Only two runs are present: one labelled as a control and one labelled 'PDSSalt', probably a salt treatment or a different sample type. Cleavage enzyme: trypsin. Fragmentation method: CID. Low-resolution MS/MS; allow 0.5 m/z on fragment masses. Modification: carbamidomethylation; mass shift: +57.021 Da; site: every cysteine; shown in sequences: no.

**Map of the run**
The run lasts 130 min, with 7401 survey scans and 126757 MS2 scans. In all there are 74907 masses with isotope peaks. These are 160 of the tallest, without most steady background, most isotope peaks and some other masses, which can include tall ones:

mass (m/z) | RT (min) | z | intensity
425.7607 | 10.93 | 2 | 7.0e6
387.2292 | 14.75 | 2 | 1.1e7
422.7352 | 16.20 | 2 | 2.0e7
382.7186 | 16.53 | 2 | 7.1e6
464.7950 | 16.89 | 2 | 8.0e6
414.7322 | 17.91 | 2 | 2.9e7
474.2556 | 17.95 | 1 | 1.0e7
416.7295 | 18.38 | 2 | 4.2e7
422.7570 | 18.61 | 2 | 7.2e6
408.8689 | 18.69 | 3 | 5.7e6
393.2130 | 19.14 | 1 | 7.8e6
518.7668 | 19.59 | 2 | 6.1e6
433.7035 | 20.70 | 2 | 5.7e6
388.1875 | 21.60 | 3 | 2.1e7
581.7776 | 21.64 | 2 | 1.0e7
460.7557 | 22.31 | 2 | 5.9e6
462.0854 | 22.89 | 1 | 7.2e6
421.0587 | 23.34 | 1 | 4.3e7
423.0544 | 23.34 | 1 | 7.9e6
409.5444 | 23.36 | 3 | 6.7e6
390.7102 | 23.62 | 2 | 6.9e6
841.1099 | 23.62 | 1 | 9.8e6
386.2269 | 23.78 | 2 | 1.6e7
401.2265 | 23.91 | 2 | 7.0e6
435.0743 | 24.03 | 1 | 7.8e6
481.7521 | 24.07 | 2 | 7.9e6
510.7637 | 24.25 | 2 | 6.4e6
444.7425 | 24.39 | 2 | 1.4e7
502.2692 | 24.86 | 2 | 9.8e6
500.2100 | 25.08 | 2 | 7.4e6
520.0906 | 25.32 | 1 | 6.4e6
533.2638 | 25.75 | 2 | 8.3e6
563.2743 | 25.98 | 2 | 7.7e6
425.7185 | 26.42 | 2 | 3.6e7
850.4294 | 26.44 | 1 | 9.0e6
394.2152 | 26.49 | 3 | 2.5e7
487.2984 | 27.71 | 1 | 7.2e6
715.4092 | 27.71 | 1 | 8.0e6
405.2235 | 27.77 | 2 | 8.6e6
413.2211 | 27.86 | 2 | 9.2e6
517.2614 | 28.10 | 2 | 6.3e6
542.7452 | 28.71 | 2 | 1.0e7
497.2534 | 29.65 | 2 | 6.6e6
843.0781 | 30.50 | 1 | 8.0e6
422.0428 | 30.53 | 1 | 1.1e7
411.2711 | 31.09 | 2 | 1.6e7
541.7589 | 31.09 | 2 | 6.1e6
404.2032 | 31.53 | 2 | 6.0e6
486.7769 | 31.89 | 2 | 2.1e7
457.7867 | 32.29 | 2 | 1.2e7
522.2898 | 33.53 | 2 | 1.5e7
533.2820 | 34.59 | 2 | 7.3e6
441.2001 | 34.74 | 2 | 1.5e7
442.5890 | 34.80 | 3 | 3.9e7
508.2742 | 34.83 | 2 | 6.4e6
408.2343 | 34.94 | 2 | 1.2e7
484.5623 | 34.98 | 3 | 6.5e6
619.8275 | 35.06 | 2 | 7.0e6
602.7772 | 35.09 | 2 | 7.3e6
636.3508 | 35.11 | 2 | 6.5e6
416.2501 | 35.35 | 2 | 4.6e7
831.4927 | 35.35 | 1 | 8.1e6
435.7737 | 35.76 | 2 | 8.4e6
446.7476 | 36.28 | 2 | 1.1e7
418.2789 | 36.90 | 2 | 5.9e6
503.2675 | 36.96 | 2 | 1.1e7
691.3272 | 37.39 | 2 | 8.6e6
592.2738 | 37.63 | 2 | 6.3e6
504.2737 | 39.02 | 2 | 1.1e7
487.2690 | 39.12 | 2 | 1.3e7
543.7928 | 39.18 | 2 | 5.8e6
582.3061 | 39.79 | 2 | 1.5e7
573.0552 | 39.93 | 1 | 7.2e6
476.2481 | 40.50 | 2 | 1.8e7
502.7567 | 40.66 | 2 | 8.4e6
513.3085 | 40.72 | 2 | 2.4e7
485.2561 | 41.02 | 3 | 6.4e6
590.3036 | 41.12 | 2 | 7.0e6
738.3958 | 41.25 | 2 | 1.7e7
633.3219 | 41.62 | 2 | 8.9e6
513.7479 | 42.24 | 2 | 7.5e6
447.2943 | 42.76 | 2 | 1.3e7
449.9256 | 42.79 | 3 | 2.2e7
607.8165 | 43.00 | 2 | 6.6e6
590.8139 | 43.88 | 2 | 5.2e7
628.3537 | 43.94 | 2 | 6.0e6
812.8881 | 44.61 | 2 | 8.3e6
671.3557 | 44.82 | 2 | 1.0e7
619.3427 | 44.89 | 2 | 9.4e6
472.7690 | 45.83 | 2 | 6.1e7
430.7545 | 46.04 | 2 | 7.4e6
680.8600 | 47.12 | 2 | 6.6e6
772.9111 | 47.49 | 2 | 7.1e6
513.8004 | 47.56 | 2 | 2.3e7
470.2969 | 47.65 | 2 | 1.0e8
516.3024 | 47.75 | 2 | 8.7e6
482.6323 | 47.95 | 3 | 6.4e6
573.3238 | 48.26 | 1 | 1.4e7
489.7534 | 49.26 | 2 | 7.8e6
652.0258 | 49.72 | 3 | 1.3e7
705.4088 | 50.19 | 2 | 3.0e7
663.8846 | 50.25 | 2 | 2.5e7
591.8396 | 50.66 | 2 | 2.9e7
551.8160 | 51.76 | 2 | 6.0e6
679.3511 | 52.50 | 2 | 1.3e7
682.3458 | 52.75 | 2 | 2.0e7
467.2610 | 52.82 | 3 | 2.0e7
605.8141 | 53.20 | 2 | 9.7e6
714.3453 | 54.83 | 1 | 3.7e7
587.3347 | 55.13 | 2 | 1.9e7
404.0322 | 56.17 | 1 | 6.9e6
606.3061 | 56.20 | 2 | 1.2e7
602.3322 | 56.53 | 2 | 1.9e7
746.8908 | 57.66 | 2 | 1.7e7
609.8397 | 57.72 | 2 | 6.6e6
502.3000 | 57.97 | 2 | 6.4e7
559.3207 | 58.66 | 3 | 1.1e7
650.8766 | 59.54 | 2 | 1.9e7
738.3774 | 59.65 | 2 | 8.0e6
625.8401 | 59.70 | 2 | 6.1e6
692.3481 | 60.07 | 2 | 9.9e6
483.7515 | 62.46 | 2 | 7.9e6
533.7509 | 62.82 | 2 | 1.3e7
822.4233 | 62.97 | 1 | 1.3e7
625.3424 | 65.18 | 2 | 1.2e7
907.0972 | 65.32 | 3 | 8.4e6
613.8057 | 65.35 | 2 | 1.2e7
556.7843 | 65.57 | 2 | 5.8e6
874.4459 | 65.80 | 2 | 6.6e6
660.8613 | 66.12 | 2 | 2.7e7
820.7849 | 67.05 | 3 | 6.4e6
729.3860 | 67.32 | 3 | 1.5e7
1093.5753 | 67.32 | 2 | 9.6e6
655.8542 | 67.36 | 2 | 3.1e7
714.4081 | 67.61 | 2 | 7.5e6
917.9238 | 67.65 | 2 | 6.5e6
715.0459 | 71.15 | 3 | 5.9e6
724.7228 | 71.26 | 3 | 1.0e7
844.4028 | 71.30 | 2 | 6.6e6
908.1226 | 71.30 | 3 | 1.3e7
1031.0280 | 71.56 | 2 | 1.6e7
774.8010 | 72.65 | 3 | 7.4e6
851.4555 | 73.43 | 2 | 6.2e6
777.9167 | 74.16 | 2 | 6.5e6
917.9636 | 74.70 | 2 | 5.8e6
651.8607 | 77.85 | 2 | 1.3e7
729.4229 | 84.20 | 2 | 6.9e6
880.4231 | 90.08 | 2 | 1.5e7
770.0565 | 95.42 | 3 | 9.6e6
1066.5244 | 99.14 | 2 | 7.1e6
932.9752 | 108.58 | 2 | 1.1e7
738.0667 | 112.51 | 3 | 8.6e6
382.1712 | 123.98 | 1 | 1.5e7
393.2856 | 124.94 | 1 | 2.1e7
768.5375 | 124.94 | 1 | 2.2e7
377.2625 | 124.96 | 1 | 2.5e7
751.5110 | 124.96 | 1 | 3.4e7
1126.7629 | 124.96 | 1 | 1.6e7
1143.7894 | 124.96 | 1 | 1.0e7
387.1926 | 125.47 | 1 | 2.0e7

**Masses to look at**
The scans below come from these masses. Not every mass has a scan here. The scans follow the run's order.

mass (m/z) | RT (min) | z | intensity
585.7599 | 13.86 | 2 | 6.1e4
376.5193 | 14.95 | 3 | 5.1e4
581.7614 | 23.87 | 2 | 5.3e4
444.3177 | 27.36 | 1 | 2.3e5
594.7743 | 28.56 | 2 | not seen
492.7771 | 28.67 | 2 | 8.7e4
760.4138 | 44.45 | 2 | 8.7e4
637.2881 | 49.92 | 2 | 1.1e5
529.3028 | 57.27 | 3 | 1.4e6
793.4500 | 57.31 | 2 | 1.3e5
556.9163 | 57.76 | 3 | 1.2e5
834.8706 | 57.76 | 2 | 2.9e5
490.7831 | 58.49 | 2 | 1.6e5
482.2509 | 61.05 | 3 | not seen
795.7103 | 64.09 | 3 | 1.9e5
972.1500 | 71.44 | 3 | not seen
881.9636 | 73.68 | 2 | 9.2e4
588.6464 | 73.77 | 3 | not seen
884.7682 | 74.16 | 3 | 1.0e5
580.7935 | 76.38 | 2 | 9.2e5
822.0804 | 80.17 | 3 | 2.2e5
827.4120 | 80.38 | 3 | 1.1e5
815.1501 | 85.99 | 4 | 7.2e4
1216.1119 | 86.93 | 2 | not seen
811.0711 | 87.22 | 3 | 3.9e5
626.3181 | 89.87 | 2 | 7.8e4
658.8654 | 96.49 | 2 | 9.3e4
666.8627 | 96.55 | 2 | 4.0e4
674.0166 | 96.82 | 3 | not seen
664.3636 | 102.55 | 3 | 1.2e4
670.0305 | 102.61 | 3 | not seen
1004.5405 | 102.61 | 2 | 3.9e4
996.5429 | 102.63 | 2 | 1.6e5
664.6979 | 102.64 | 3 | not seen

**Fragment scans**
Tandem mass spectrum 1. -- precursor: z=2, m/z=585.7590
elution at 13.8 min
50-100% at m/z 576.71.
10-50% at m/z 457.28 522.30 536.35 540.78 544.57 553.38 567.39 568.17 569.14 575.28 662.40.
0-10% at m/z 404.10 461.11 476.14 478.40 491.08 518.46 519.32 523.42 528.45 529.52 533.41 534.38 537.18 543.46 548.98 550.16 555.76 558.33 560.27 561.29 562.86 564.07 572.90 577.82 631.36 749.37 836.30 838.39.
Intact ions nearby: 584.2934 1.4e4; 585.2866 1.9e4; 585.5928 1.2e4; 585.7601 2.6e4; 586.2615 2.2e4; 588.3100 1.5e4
Peptide matches:
- GGYGSSSGGGATGR (very strong)
Fragment assignments: [(461.11, "y5"), (491.08, "b6-H2O"), (518.46, "y6"), (558.33, "y7-NH3"), (575.28, "y7"), (576.71, "parent-H2O^2+"), (662.40, "y8"), (749.37, "y9 or b10-H2O"), (836.30, "y10"), (838.39, "b11")]

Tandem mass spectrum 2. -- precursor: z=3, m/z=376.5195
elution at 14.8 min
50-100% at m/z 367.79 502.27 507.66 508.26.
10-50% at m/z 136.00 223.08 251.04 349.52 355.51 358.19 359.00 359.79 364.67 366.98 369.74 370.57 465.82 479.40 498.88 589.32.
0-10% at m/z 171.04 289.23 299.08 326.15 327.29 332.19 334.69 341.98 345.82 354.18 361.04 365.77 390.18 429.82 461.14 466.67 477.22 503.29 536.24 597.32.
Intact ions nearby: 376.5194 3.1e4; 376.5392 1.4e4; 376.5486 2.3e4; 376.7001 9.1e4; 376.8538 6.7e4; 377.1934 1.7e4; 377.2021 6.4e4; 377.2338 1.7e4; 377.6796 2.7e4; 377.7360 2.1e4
Peptide matches:
- LGVHEDSTNR (very strong)
Fragment assignments: [(171.04, "b2"), (289.23, "y2"), (326.15, "b6^2+"), (361.04, "y6^2+ or b7-H2O^2+"), (369.74, "b7^2+"), (370.57, "parent-H2O^3+"), (390.18, "y3"), (429.82, "y7^2+"), (479.40, "y8^2+"), (498.88, "y9-H2O^2+"), (507.66, "y9^2+"), (536.24, "b5")]

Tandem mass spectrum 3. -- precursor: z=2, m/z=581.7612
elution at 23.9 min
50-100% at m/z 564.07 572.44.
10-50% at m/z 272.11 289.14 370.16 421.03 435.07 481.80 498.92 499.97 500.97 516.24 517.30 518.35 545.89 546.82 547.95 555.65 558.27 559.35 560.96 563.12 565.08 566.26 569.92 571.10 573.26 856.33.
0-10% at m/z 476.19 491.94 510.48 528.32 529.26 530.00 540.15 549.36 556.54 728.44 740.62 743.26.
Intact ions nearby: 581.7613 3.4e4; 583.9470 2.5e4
Peptide matches:
- EEEMQNINR (weak)
- EEEMQNLNR (very weak)
These differ only by I and L, which have the same mass.
Fragment assignments under the best match: [(272.11, "y2-NH3"), (289.14, "y2"), (370.16, "b3-H2O"), (516.24, "y4"), (517.30, "y4 iso1"), (572.44, "parent-H2O^2+"), (743.26, "b6-H2O"), (856.33, "b7-H2O")]

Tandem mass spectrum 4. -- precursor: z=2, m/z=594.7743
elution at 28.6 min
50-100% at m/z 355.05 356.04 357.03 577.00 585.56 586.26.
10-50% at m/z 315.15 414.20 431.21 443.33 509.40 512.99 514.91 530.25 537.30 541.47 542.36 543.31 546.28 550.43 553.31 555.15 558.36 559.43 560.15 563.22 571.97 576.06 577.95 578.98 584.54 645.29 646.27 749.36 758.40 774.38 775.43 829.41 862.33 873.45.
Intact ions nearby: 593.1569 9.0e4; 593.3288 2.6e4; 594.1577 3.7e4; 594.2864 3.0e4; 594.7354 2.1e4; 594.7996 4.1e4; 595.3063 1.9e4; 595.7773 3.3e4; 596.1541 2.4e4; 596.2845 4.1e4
Peptide matches:
- NNMADISPNGR (very strong)
Fragment assignments: [(414.20, "b4-NH3"), (431.21, "b4"), (443.33, "y4"), (530.25, "y5"), (546.28, "b5"), (585.56, "parent-H2O^2+"), (758.40, "y7"), (829.41, "y8")]

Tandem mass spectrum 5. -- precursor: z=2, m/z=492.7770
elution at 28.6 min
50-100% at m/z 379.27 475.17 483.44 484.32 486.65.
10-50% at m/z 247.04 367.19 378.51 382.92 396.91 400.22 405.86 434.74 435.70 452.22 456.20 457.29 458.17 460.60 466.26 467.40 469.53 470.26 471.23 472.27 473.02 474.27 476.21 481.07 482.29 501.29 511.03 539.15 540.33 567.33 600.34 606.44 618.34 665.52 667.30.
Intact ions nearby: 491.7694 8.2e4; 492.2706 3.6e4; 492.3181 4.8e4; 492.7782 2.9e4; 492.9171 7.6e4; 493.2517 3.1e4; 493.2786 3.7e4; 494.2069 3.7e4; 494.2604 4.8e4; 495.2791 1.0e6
Peptide matches:
- ELAAVTGPAR (strong)
Fragment assignments: [(367.19, "b4-H2O"), (400.22, "y4"), (466.26, "b5-H2O"), (467.40, "b5-H2O iso1"), (483.44, "parent-H2O^2+"), (501.29, "y5"), (567.33, "b6-H2O"), (600.34, "y6")]

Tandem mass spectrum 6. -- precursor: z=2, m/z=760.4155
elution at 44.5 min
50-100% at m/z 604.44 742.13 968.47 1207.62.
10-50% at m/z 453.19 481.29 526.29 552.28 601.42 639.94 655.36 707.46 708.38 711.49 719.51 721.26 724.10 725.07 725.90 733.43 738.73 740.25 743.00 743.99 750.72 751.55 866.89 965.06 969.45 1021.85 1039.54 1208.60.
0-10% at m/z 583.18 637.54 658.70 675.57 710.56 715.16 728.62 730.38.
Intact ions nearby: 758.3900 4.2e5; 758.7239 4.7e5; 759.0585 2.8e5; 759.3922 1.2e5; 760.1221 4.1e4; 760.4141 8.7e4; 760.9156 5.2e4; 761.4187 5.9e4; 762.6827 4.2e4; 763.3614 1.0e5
Peptide matches:
- AVAAPAAPSPLAAAGER (strong)
Fragment assignments: [(453.19, "a6"), (481.29, "b6"), (552.28, "b7"), (604.44, "y13^2+"), (639.94, "y14^2+"), (675.57, "y15^2+"), (751.55, "parent-H2O^2+"), (968.47, "y10"), (969.45, "y10 iso1"), (1039.54, "y11"), (1207.62, "y13"), (1208.60, "y13 iso1")]

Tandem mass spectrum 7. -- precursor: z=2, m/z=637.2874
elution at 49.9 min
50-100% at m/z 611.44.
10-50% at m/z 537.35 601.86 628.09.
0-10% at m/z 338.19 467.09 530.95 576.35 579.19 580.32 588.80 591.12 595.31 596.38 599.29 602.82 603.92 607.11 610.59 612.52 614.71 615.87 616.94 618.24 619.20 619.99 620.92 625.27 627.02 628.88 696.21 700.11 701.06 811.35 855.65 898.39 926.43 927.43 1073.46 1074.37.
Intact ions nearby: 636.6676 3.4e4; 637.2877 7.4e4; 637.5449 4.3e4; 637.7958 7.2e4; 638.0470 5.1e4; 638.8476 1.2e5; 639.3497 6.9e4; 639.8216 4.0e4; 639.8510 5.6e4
Peptide matches:
- SLFDDTQEYR (very strong)
Fragment assignments: [(338.19, "y2"), (467.09, "y3"), (537.35, "y8^2+"), (595.31, "y4"), (628.09, "parent-H2O^2+"), (696.21, "y5"), (811.35, "y6"), (926.43, "y7"), (927.43, "y7 iso1"), (1073.46, "y8"), (1074.37, "y8 iso1")]

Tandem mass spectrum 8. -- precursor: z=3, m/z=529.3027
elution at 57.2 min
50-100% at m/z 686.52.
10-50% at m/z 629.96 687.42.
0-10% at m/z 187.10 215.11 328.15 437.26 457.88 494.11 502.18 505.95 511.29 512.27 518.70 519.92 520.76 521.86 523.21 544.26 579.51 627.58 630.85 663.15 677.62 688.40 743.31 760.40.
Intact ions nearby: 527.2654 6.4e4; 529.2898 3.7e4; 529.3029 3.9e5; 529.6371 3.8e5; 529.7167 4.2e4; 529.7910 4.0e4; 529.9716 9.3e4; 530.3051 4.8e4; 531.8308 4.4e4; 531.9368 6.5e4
Peptide matches:
- TLLTDPAFRPLVDK (strong)
Fragment assignments: [(187.10, "a2"), (215.11, "b2"), (521.86, "y9^2+"), (629.96, "y11^2+"), (686.52, "y12^2+")]

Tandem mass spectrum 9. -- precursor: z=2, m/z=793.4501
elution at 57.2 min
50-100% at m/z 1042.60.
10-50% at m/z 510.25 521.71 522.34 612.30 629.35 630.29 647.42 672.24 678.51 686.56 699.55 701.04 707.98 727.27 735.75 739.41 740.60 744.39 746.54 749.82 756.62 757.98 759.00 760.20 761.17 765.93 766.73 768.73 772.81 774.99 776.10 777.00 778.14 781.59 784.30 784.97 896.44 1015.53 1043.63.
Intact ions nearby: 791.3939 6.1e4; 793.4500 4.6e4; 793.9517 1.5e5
Peptide matches:
- TLLTDPAFRPLVDK (strong)
Fragment assignments: [(686.56, "y12^2+"), (727.27, "y6"), (784.30, "parent-H2O^2+"), (1015.53, "b9"), (1042.60, "y9"), (1043.63, "y9 iso1")]

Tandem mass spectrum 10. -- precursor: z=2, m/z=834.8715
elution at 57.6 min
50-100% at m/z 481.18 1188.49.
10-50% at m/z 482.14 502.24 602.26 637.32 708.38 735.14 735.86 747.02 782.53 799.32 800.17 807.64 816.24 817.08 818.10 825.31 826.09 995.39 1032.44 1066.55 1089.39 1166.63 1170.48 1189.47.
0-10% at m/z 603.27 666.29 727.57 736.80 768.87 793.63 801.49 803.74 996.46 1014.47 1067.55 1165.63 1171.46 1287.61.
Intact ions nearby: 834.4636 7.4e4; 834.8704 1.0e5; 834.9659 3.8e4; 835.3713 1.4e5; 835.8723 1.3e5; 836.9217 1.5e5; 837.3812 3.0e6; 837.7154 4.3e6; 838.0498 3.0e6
Peptide matches:
- ALDGDMATDAAGVPMPH (strong)
Fragment assignments: [(481.18, "y4"), (482.14, "y4 iso1"), (603.27, "b6"), (637.32, "y6"), (708.38, "y7"), (799.32, "y16^2+"), (826.09, "parent-H2O^2+"), (995.39, "y10"), (996.46, "y10 iso1"), (1014.47, "b11-H2O"), (1032.44, "b11"), (1066.55, "y11"), (1067.55, "y11 iso1"), (1089.39, "b12"), (1170.48, "b13-H2O"), (1171.46, "b13-H2O iso1"), (1188.49, "b13"), (1189.47, "b13 iso1")]

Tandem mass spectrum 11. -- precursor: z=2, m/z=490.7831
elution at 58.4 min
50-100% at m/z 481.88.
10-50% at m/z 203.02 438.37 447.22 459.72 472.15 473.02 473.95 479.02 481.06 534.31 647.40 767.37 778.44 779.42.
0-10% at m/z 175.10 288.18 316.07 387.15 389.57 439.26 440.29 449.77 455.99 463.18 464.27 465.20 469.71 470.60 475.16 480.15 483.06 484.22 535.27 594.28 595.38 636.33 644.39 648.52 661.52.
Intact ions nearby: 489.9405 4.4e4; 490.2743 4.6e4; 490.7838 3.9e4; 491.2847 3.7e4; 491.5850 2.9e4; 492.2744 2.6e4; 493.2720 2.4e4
Peptide matches:
- TTMLFVIR (very strong)
Fragment assignments: [(203.02, "b2"), (288.18, "y2"), (316.07, "b3-H2O"), (387.15, "y3"), (447.22, "b4"), (481.88, "parent-H2O^2+"), (534.31, "y4"), (535.27, "y4 iso1"), (594.28, "b5"), (647.40, "y5"), (648.52, "y5 iso1"), (778.44, "y6"), (779.42, "y6 iso1")]

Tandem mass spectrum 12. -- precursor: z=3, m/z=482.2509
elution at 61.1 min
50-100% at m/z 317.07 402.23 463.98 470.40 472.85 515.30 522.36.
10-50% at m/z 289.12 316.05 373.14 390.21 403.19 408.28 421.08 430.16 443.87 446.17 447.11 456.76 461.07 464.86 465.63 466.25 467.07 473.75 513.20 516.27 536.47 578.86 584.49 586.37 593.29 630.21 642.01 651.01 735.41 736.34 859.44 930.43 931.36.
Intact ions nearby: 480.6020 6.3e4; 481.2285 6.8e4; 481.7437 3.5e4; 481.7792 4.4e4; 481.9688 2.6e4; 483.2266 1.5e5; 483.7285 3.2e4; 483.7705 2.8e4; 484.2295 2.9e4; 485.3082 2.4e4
Peptide matches:
- GSDLDAATQALLNR (very strong)
Fragment assignments: [(289.12, "y2"), (316.05, "b7^2+"), (373.14, "b4"), (402.23, "y3"), (403.19, "y3 iso1"), (408.28, "y7^2+"), (430.16, "b9^2+"), (443.87, "y8^2+"), (456.76, "b10-H2O^2+"), (465.63, "b10^2+"), (513.20, "b11-H2O^2+"), (515.30, "y4"), (516.27, "y4 iso1"), (522.36, "b11^2+"), (578.86, "b12^2+"), (584.49, "y11-H2O^2+"), (586.37, "y5"), (593.29, "y11^2+"), (630.21, "b7"), (651.01, "y12^2+"), (859.44, "b9"), (930.43, "b10"), (931.36, "b10 iso1")]

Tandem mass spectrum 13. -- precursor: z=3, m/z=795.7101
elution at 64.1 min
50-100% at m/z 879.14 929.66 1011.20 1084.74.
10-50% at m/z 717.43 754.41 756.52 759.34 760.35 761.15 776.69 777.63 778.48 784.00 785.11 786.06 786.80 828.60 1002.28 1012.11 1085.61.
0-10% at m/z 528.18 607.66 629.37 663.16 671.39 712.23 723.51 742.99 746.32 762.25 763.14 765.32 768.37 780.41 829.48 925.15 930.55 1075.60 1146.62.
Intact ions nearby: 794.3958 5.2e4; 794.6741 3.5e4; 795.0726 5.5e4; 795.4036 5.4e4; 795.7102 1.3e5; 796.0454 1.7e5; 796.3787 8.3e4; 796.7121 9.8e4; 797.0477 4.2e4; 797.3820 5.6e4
Peptide matches:
- GCFYTTSGGLQSFEHPLNELK (strong)
Fragment assignments: [(528.18, "b4"), (607.66, "y10^2+"), (629.37, "b5"), (671.39, "y11^2+"), (712.23, "b6-H2O"), (723.51, "y19^3+"), (756.52, "y13^2+"), (759.34, "b14-H2O^2+"), (768.37, "b14^2+"), (828.60, "y15^2+"), (879.14, "y16^2+"), (929.66, "y17^2+"), (1011.20, "y18^2+"), (1075.60, "y19-H2O^2+"), (1084.74, "y19^2+")]

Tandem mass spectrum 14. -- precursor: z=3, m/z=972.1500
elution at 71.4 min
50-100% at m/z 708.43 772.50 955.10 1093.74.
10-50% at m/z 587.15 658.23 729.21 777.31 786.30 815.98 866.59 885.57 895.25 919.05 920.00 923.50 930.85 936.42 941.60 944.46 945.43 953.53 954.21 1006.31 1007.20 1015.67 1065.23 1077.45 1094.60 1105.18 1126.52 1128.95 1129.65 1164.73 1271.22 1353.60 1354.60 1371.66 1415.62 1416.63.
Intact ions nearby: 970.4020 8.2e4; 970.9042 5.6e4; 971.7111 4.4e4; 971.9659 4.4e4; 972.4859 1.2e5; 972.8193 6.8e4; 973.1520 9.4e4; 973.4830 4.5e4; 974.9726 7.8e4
Peptide matches:
- (+42.01)-MEAAAAAAGVQLGTSKPQIATQAEMAEAR (very strong)
Fragment assignments: [(587.15, "b6"), (658.23, "b7"), (708.43, "y13^2+"), (729.21, "b8"), (772.50, "y14^2+"), (777.31, "y7"), (786.30, "b9"), (815.98, "y15^2+"), (866.59, "y16^2+"), (895.25, "y17^2+"), (955.10, "b20^2+"), (1006.31, "y9"), (1007.20, "y9 iso1"), (1015.67, "y19^2+"), (1065.23, "y20^2+"), (1077.45, "y10"), (1093.74, "y21^2+"), (1105.18, "b23^2+"), (1126.52, "b12"), (1128.95, "y22^2+"), (1164.73, "y23^2+"), (1271.22, "y26^2+"), (1353.60, "b15-H2O"), (1354.60, "b15-H2O iso1"), (1371.66, "b15 or y28^2+"), (1415.62, "y13"), (1416.63, "y13 iso1")]

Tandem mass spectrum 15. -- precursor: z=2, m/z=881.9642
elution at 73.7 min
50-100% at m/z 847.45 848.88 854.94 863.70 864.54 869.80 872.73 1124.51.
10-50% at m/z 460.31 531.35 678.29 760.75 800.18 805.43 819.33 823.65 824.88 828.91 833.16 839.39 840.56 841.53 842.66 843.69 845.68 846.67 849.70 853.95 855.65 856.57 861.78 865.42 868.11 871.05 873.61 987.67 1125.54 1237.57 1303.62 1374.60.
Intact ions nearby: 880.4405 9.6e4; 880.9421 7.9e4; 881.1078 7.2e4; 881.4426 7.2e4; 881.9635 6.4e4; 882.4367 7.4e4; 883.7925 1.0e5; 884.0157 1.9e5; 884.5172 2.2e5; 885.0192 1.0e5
Peptide matches:
- VAEILLDEDSFAATIR (strong)
Fragment assignments: [(460.31, "y4"), (531.35, "y5"), (678.29, "y6"), (823.65, "y15-H2O^2+"), (872.73, "parent-H2O^2+"), (1124.51, "y10"), (1125.54, "y10 iso1"), (1237.57, "y11"), (1303.62, "b12"), (1374.60, "b13")]

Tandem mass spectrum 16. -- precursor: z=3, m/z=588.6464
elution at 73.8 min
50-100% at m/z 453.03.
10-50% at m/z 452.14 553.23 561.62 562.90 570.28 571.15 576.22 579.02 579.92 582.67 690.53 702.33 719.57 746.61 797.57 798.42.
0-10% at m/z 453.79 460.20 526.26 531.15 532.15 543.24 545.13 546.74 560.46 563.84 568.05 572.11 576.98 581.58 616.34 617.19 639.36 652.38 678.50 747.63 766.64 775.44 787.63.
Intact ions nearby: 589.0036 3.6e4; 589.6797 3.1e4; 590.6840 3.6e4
Peptide matches:
- VAEILLDEDSFAATIR selected as M+1 (strong)
Fragment assignments: [(460.20, "y4"), (526.26, "b5"), (543.24, "b10^2+"), (562.90, "y10^2+"), (582.67, "parent-H2O^3+"), (639.36, "b6"), (652.38, "b12^2+"), (678.50, "y6")]

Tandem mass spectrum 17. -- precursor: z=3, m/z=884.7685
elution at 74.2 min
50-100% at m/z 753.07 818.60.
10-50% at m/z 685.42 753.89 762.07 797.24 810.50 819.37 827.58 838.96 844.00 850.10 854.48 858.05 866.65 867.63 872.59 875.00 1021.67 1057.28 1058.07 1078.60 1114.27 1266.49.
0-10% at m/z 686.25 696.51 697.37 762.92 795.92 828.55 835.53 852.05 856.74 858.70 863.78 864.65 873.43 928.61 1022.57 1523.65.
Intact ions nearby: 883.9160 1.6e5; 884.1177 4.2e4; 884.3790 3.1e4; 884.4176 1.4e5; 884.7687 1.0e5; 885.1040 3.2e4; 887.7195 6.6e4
Peptide matches:
- DFYIAGESYAGHYVPELSQLVHR selected as M+1 (moderate)
Fragment assignments: [(797.24, "y21^3+"), (835.53, "y7-NH3"), (928.61, "y16^2+"), (1021.67, "y18^2+"), (1057.28, "y19^2+"), (1078.60, "y9")]

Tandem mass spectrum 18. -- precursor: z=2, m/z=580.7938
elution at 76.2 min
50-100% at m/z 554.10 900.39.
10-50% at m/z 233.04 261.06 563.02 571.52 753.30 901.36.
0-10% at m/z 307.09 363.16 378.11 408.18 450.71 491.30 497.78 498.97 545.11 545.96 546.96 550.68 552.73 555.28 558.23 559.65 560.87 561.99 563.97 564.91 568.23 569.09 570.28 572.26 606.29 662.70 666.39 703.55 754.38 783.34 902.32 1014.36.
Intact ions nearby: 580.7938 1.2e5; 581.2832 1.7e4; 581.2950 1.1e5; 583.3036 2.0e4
Peptide matches:
- LFFFDLACK (very strong)
Fragment assignments: [(233.04, "a2"), (261.06, "b2"), (307.09, "y2"), (378.11, "y3"), (408.18, "b3"), (450.71, "y7^2+"), (491.30, "y4"), (555.28, "b4"), (571.52, "parent-H2O^2+"), (606.29, "y5"), (753.30, "y6"), (754.38, "y6 iso1"), (783.34, "b6"), (900.39, "y7"), (901.36, "y7 iso1"), (1014.36, "b8")]

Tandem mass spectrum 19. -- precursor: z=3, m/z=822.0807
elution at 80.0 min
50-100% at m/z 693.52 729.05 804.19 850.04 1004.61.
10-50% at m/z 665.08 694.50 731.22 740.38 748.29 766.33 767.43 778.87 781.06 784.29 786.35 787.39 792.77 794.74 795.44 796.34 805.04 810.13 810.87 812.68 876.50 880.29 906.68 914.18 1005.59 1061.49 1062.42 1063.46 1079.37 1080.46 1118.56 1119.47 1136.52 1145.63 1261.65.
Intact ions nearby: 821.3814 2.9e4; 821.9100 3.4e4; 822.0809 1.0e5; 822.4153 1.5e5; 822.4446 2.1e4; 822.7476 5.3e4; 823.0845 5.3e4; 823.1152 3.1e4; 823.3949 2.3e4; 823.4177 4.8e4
Peptide matches:
- FYNDLLNQAGPLGNAQSELLMR (strong)
Fragment assignments: [(665.08, "y12^2+"), (693.52, "y13^2+"), (729.05, "y14^2+"), (748.29, "y6"), (766.33, "b6"), (767.43, "b6 iso1"), (792.77, "y15^2+"), (794.74, "b15^2+"), (850.04, "y16^2+"), (876.50, "y7"), (880.29, "b7"), (906.68, "y17^2+"), (1061.49, "y9"), (1079.37, "b9"), (1080.46, "b20^2+"), (1118.56, "y10"), (1136.52, "b10"), (1145.63, "b21^2+")]

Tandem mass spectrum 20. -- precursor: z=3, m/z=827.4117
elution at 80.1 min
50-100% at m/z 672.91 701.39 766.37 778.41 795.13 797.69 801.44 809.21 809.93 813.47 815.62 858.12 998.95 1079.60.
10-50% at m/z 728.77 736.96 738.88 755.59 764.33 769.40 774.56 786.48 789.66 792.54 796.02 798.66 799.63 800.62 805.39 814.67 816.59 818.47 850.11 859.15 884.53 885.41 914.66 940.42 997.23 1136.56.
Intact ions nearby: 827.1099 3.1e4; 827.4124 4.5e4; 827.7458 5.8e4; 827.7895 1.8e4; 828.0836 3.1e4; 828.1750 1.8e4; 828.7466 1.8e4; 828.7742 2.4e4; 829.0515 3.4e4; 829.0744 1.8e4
Compared with scan 19, the neutral mass is about 15.99 Da heavier. Shared peaks include that scan's b6, b9, b10 and b15^2+. Moved by the same mass, divided by the ion's charge: that scan's y6 to 764.33, y12^2+ to 672.91, y13^2+ to 701.39, y14^2+ to 736.96, y16^2+ to 858.12.
Peptide matches:
- FYNDLLNQAGPLGNAQSELLM(+15.99)R (strong)
Fragment assignments: [(672.91, "y12^2+"), (701.39, "y13^2+"), (736.96, "y14^2+"), (764.33, "y6"), (766.37, "b6"), (795.13, "b15^2+"), (858.12, "y16^2+"), (914.66, "y17^2+"), (1079.60, "b9"), (1136.56, "b10")]

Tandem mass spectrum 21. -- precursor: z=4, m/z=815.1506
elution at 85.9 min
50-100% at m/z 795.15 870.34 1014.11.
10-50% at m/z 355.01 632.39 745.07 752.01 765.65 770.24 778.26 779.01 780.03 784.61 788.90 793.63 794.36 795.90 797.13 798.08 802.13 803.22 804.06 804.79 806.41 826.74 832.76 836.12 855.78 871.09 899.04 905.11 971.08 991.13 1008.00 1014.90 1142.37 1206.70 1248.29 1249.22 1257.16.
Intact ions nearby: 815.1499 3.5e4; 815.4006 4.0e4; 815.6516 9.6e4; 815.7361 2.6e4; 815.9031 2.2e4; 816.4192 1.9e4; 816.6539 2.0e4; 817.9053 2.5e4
Peptide matches:
- AFEDTEITHIDDTVDPVRDLETISQELR (very strong)
Fragment assignments: [(632.39, "y5"), (745.07, "b13^2+"), (784.61, "y20^3+"), (794.36, "b14^2+"), (806.41, "b7"), (836.12, "y14^2+"), (899.04, "y23^3+"), (971.08, "y25^3+"), (991.13, "b26^3+"), (1014.11, "y26^3+"), (1142.37, "b20^2+"), (1206.70, "b21^2+"), (1248.29, "b22-H2O^2+"), (1257.16, "b22^2+")]

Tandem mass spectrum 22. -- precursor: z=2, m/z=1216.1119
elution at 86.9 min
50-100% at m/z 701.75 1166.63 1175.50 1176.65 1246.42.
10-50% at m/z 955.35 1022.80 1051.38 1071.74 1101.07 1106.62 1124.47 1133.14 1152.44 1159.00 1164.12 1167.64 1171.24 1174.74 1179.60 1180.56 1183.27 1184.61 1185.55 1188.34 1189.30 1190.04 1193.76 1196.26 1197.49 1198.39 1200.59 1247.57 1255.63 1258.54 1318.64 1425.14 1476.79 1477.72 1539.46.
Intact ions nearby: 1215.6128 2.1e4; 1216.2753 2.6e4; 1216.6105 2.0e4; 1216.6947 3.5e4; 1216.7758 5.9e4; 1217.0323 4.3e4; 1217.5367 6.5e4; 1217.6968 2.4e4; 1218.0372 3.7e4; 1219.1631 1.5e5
Peptide matches:
- LSELLGLEVVMAPDCIGEEVEK selected as M+1 (weak)
Fragment assignments: [(1106.62, "y20-H2O^2+"), (1159.00, "y21^2+"), (1166.63, "b11-H2O"), (1167.64, "b11-H2O iso1"), (1175.50, "y10"), (1176.65, "y10 iso1"), (1184.61, "b11"), (1246.42, "y11"), (1247.57, "y11 iso1"), (1255.63, "b12")]

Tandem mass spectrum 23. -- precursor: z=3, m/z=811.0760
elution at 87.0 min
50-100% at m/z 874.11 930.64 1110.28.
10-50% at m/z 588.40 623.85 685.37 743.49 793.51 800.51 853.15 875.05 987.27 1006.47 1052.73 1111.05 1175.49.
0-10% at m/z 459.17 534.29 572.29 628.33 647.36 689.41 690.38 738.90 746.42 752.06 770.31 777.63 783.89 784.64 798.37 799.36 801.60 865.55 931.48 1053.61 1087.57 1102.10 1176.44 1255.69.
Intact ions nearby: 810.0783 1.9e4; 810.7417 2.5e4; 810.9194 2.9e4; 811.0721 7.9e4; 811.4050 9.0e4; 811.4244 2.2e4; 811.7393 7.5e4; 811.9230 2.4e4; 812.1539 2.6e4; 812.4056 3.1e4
Peptide matches:
- LSELLGLEVVMAPDCIGEEVEK selected as M+1 (strong)
Fragment assignments: [(588.40, "y10^2+"), (623.85, "y11^2+"), (628.33, "b12^2+"), (689.41, "y12^2+"), (690.38, "y6"), (738.90, "y13^2+"), (853.15, "y15^2+"), (1175.49, "y10"), (1176.44, "y10 iso1"), (1255.69, "b12")]

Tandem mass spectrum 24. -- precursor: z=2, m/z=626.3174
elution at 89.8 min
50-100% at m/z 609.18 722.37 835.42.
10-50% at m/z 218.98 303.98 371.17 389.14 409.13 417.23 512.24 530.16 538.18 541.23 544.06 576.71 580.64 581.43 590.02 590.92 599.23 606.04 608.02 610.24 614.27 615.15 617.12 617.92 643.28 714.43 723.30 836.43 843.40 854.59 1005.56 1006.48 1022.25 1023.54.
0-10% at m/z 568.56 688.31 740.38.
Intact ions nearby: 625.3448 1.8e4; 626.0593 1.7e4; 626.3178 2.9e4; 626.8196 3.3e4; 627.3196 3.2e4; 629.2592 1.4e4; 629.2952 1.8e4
Peptide matches:
- N(+0.98)MGLLLAEFDK (very strong)
Fragment assignments: [(218.98, "a2"), (303.98, "b3"), (389.14, "a4"), (409.13, "y3"), (417.23, "b4"), (512.24, "b5-H2O"), (530.16, "b5"), (538.18, "y4"), (609.18, "y5"), (610.24, "y5 iso1"), (617.12, "parent-H2O^2+"), (643.28, "b6"), (714.43, "b7"), (722.37, "y6"), (723.30, "y6 iso1"), (835.42, "y7"), (836.43, "y7 iso1"), (843.40, "b8"), (1005.56, "y9"), (1006.48, "y9 iso1")]

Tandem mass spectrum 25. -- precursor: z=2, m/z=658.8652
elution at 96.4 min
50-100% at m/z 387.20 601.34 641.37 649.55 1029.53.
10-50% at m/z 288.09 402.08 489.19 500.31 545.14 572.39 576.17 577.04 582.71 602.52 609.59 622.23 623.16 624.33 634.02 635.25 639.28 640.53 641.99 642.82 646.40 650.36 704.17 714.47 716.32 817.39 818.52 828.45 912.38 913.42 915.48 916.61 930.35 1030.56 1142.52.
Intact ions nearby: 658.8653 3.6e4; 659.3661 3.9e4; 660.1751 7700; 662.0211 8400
Peptide matches:
- (+42.01)-MDLSNLTLVLR (very strong)
Fragment assignments: [(288.09, "y2"), (387.20, "y3"), (402.08, "b3"), (489.19, "b4"), (500.31, "y4"), (572.39, "y10^2+"), (601.34, "y5"), (602.52, "y5 iso1"), (649.55, "parent-H2O^2+"), (714.47, "y6"), (716.32, "b6"), (817.39, "b7"), (818.52, "b7 iso1"), (828.45, "y7"), (912.38, "b8-H2O"), (915.48, "y8"), (916.61, "y8 iso1"), (930.35, "b8"), (1029.53, "b9"), (1030.56, "b9 iso1"), (1142.52, "b10")]

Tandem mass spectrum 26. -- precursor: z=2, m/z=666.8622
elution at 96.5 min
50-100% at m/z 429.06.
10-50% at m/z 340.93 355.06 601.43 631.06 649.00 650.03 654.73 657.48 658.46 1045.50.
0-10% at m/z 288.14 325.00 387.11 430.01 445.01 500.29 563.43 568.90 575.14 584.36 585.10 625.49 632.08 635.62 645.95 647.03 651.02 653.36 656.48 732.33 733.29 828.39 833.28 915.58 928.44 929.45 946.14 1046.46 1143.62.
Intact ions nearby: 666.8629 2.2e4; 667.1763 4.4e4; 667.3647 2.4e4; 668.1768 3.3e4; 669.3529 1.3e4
Relative to scan 25, this peptide measures about 15.99 Da heavier. Recurring here: that scan's y2, y3, y4, y5, y7 and y8. Moved by the same mass: scan 25's b6 to 732.33, b7 to 833.28, b9 to 1045.50.
Peptide matches:
- (+42.01)-M(+15.99)DLSNLTLVLR (very strong)
Fragment assignments: [(288.14, "y2"), (387.11, "y3"), (500.29, "y4"), (563.43, "y10-H2O^2+"), (584.36, "y5-NH3"), (601.43, "y5"), (732.33, "b6"), (733.29, "b6 iso1"), (828.39, "y7"), (833.28, "b7"), (915.58, "y8"), (928.44, "b8-H2O"), (1045.50, "b9"), (1046.46, "b9 iso1"), (1143.62, "y10")]

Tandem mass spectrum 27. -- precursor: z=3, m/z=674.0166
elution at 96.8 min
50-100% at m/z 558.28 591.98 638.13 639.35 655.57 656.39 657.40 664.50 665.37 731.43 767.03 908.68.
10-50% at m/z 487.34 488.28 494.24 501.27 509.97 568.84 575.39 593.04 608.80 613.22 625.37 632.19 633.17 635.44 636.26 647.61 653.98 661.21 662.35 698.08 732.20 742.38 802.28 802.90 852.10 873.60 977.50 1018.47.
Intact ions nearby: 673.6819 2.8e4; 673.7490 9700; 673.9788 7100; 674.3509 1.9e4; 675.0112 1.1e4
Peptide matches:
- NPDFNHYLFEALAAVIGK selected as M+1 (strong)
Fragment assignments: [(487.34, "y5"), (509.97, "y10^2+"), (558.28, "y6"), (639.35, "b10^2+"), (731.43, "b12^2+"), (742.38, "y8"), (767.03, "b13^2+"), (802.28, "b14^2+"), (852.10, "b15^2+"), (908.68, "b16^2+"), (1018.47, "y10")]

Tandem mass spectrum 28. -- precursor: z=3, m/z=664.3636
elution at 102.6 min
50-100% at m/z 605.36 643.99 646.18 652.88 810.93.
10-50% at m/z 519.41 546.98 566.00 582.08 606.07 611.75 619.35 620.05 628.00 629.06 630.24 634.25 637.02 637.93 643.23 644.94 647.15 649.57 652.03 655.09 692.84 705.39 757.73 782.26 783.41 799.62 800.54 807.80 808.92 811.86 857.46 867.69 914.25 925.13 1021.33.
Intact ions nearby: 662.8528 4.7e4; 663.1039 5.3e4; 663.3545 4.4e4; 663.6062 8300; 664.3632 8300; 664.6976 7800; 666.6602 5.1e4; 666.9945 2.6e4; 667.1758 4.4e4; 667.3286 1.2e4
Peptide matches:
- SGLLSPLIAEDIYEVIMK (strong)
Fragment assignments: [(605.36, "b12^2+"), (606.07, "y10^2+"), (619.35, "y5"), (782.26, "y6"), (810.93, "y14^2+"), (857.46, "b16^2+"), (867.69, "y15^2+")]

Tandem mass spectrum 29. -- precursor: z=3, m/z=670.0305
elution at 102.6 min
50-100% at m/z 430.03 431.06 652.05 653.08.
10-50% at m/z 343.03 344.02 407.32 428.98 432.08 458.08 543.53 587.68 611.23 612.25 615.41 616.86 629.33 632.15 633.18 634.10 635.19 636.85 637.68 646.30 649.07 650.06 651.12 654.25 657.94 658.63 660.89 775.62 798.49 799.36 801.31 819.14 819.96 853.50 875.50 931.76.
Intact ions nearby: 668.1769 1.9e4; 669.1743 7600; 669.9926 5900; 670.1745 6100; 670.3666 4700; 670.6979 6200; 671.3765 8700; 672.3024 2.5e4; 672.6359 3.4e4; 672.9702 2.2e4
Peptide matches:
- SGLLSPLIAEDIYEVIM(+15.99)K selected as M+1 (moderate)
Fragment assignments: [(407.32, "y3"), (458.08, "b5"), (635.19, "y5"), (775.62, "y13^2+"), (798.49, "y6"), (799.36, "y6 iso1"), (801.31, "b15^2+"), (819.14, "y14^2+"), (875.50, "y15^2+")]

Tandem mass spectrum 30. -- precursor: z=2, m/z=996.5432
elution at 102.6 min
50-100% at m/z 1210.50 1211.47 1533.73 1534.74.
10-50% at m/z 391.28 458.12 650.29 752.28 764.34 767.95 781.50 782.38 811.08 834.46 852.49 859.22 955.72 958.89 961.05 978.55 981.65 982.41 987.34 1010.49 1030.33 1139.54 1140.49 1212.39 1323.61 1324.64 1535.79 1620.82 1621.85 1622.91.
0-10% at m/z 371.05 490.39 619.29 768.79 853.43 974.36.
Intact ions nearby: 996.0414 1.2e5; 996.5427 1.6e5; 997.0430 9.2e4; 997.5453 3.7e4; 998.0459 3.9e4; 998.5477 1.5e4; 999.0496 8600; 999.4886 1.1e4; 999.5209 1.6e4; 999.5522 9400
Peptide matches:
- SGLLSPLIAEDIYEVIMK selected as M+1 (very strong)
Fragment assignments: [(391.28, "y3"), (458.12, "b5"), (490.39, "y4"), (619.29, "y5"), (650.29, "b7-H2O"), (764.34, "y6-H2O"), (781.50, "b8"), (782.38, "y6"), (811.08, "y14^2+"), (834.46, "b9-H2O"), (852.49, "b9"), (853.43, "b9 iso1"), (981.65, "b10"), (987.34, "parent-H2O^2+"), (1010.49, "y8"), (1139.54, "y9"), (1140.49, "y9 iso1"), (1210.50, "y10"), (1211.47, "y10 iso1"), (1323.61, "y11"), (1533.73, "y13"), (1620.82, "y14"), (1621.85, "y14 iso1")]

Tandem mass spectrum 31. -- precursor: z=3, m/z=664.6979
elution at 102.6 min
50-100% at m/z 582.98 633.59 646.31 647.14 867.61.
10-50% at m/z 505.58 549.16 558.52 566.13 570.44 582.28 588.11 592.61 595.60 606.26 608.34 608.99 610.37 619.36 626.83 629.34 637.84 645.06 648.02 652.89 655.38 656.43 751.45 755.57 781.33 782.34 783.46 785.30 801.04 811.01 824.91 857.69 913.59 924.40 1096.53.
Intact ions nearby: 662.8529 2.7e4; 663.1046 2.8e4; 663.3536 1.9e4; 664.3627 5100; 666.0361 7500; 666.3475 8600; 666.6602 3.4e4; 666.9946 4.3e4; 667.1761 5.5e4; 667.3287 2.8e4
Peptide matches:
- SGLLSPLIAEDIYEVIMK selected as M+1 (very strong)
Fragment assignments: [(549.16, "b11^2+"), (570.44, "y9^2+"), (606.26, "y10^2+"), (619.36, "y5"), (751.45, "b14^2+"), (781.33, "b8"), (782.34, "y6"), (783.46, "y6 iso1"), (801.04, "b15^2+"), (811.01, "y14^2+"), (857.69, "b16^2+"), (867.61, "y15^2+"), (924.40, "y16^2+"), (1096.53, "b11")]

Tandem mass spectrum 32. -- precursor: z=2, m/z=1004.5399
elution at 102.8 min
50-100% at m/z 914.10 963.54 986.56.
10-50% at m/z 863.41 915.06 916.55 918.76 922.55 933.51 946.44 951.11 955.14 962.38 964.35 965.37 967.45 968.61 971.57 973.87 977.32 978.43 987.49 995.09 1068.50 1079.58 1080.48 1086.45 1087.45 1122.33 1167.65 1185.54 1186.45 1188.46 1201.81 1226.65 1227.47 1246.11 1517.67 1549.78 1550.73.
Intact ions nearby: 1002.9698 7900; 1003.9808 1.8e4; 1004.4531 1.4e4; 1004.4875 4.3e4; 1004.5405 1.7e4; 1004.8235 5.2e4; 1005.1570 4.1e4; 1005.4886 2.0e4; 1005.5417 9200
Peptide matches:
- SGLLSPLIAEDIYEVIM(+15.99)K selected as M+1 (very weak)
- HVAGRIQTVVGDIATQGER selected as M+1 (very weak)
Different peptides fit this precursor.
Fragment assignments under the best match: [(963.54, "b10-H2O"), (964.35, "b10-H2O iso1"), (995.09, "parent-H2O^2+"), (1226.65, "y10"), (1227.47, "y10 iso1"), (1549.78, "y13")]

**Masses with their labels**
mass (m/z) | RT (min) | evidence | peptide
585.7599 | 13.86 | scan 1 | GGYGSSSGGGATGR
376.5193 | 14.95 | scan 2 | LGVHEDSTNR
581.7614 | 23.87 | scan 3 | EEEMQNINR (only a guess)
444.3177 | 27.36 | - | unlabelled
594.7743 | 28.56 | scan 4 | NNMADISPNGR
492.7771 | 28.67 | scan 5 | ELAAVTGPAR
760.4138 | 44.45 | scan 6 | AVAAPAAPSPLAAAGER
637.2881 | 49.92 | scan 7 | SLFDDTQEYR
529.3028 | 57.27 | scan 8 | TLLTDPAFRPLVDK
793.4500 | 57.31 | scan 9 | TLLTDPAFRPLVDK
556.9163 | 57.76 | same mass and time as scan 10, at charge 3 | ALDGDMATDAAGVPMPH
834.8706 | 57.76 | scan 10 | ALDGDMATDAAGVPMPH
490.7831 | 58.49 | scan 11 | TTMLFVIR
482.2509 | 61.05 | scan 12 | GSDLDAATQALLNR
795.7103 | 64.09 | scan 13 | GCFYTTSGGLQSFEHPLNELK
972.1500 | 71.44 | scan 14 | (+42.01)-MEAAAAAAGVQLGTSKPQIATQAEMAEAR
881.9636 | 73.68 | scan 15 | VAEILLDEDSFAATIR
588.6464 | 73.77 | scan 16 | VAEILLDEDSFAATIR selected as M+1
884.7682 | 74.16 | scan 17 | DFYIAGESYAGHYVPELSQLVHR selected as M+1 (uncertain)
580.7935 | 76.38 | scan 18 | LFFFDLACK
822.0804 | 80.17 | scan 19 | FYNDLLNQAGPLGNAQSELLMR
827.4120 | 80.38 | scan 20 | FYNDLLNQAGPLGNAQSELLM(+15.99)R
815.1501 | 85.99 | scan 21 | AFEDTEITHIDDTVDPVRDLETISQELR
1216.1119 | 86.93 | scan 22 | LSELLGLEVVMAPDCIGEEVEK selected as M+1 (uncertain)
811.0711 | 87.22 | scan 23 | LSELLGLEVVMAPDCIGEEVEK selected as M+1
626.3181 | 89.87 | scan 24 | N(+0.98)MGLLLAEFDK
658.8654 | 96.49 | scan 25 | (+42.01)-MDLSNLTLVLR
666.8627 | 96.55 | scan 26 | (+42.01)-M(+15.99)DLSNLTLVLR
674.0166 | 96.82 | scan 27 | NPDFNHYLFEALAAVIGK selected as M+1
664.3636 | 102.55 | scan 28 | SGLLSPLIAEDIYEVIMK
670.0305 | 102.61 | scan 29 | SGLLSPLIAEDIYEVIM(+15.99)K selected as M+1 (uncertain)
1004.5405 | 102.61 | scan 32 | SGLLSPLIAEDIYEVIM(+15.99)K selected as M+1 (only a guess)
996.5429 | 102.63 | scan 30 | SGLLSPLIAEDIYEVIMK selected as M+1
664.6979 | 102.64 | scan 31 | SGLLSPLIAEDIYEVIMK selected as M+1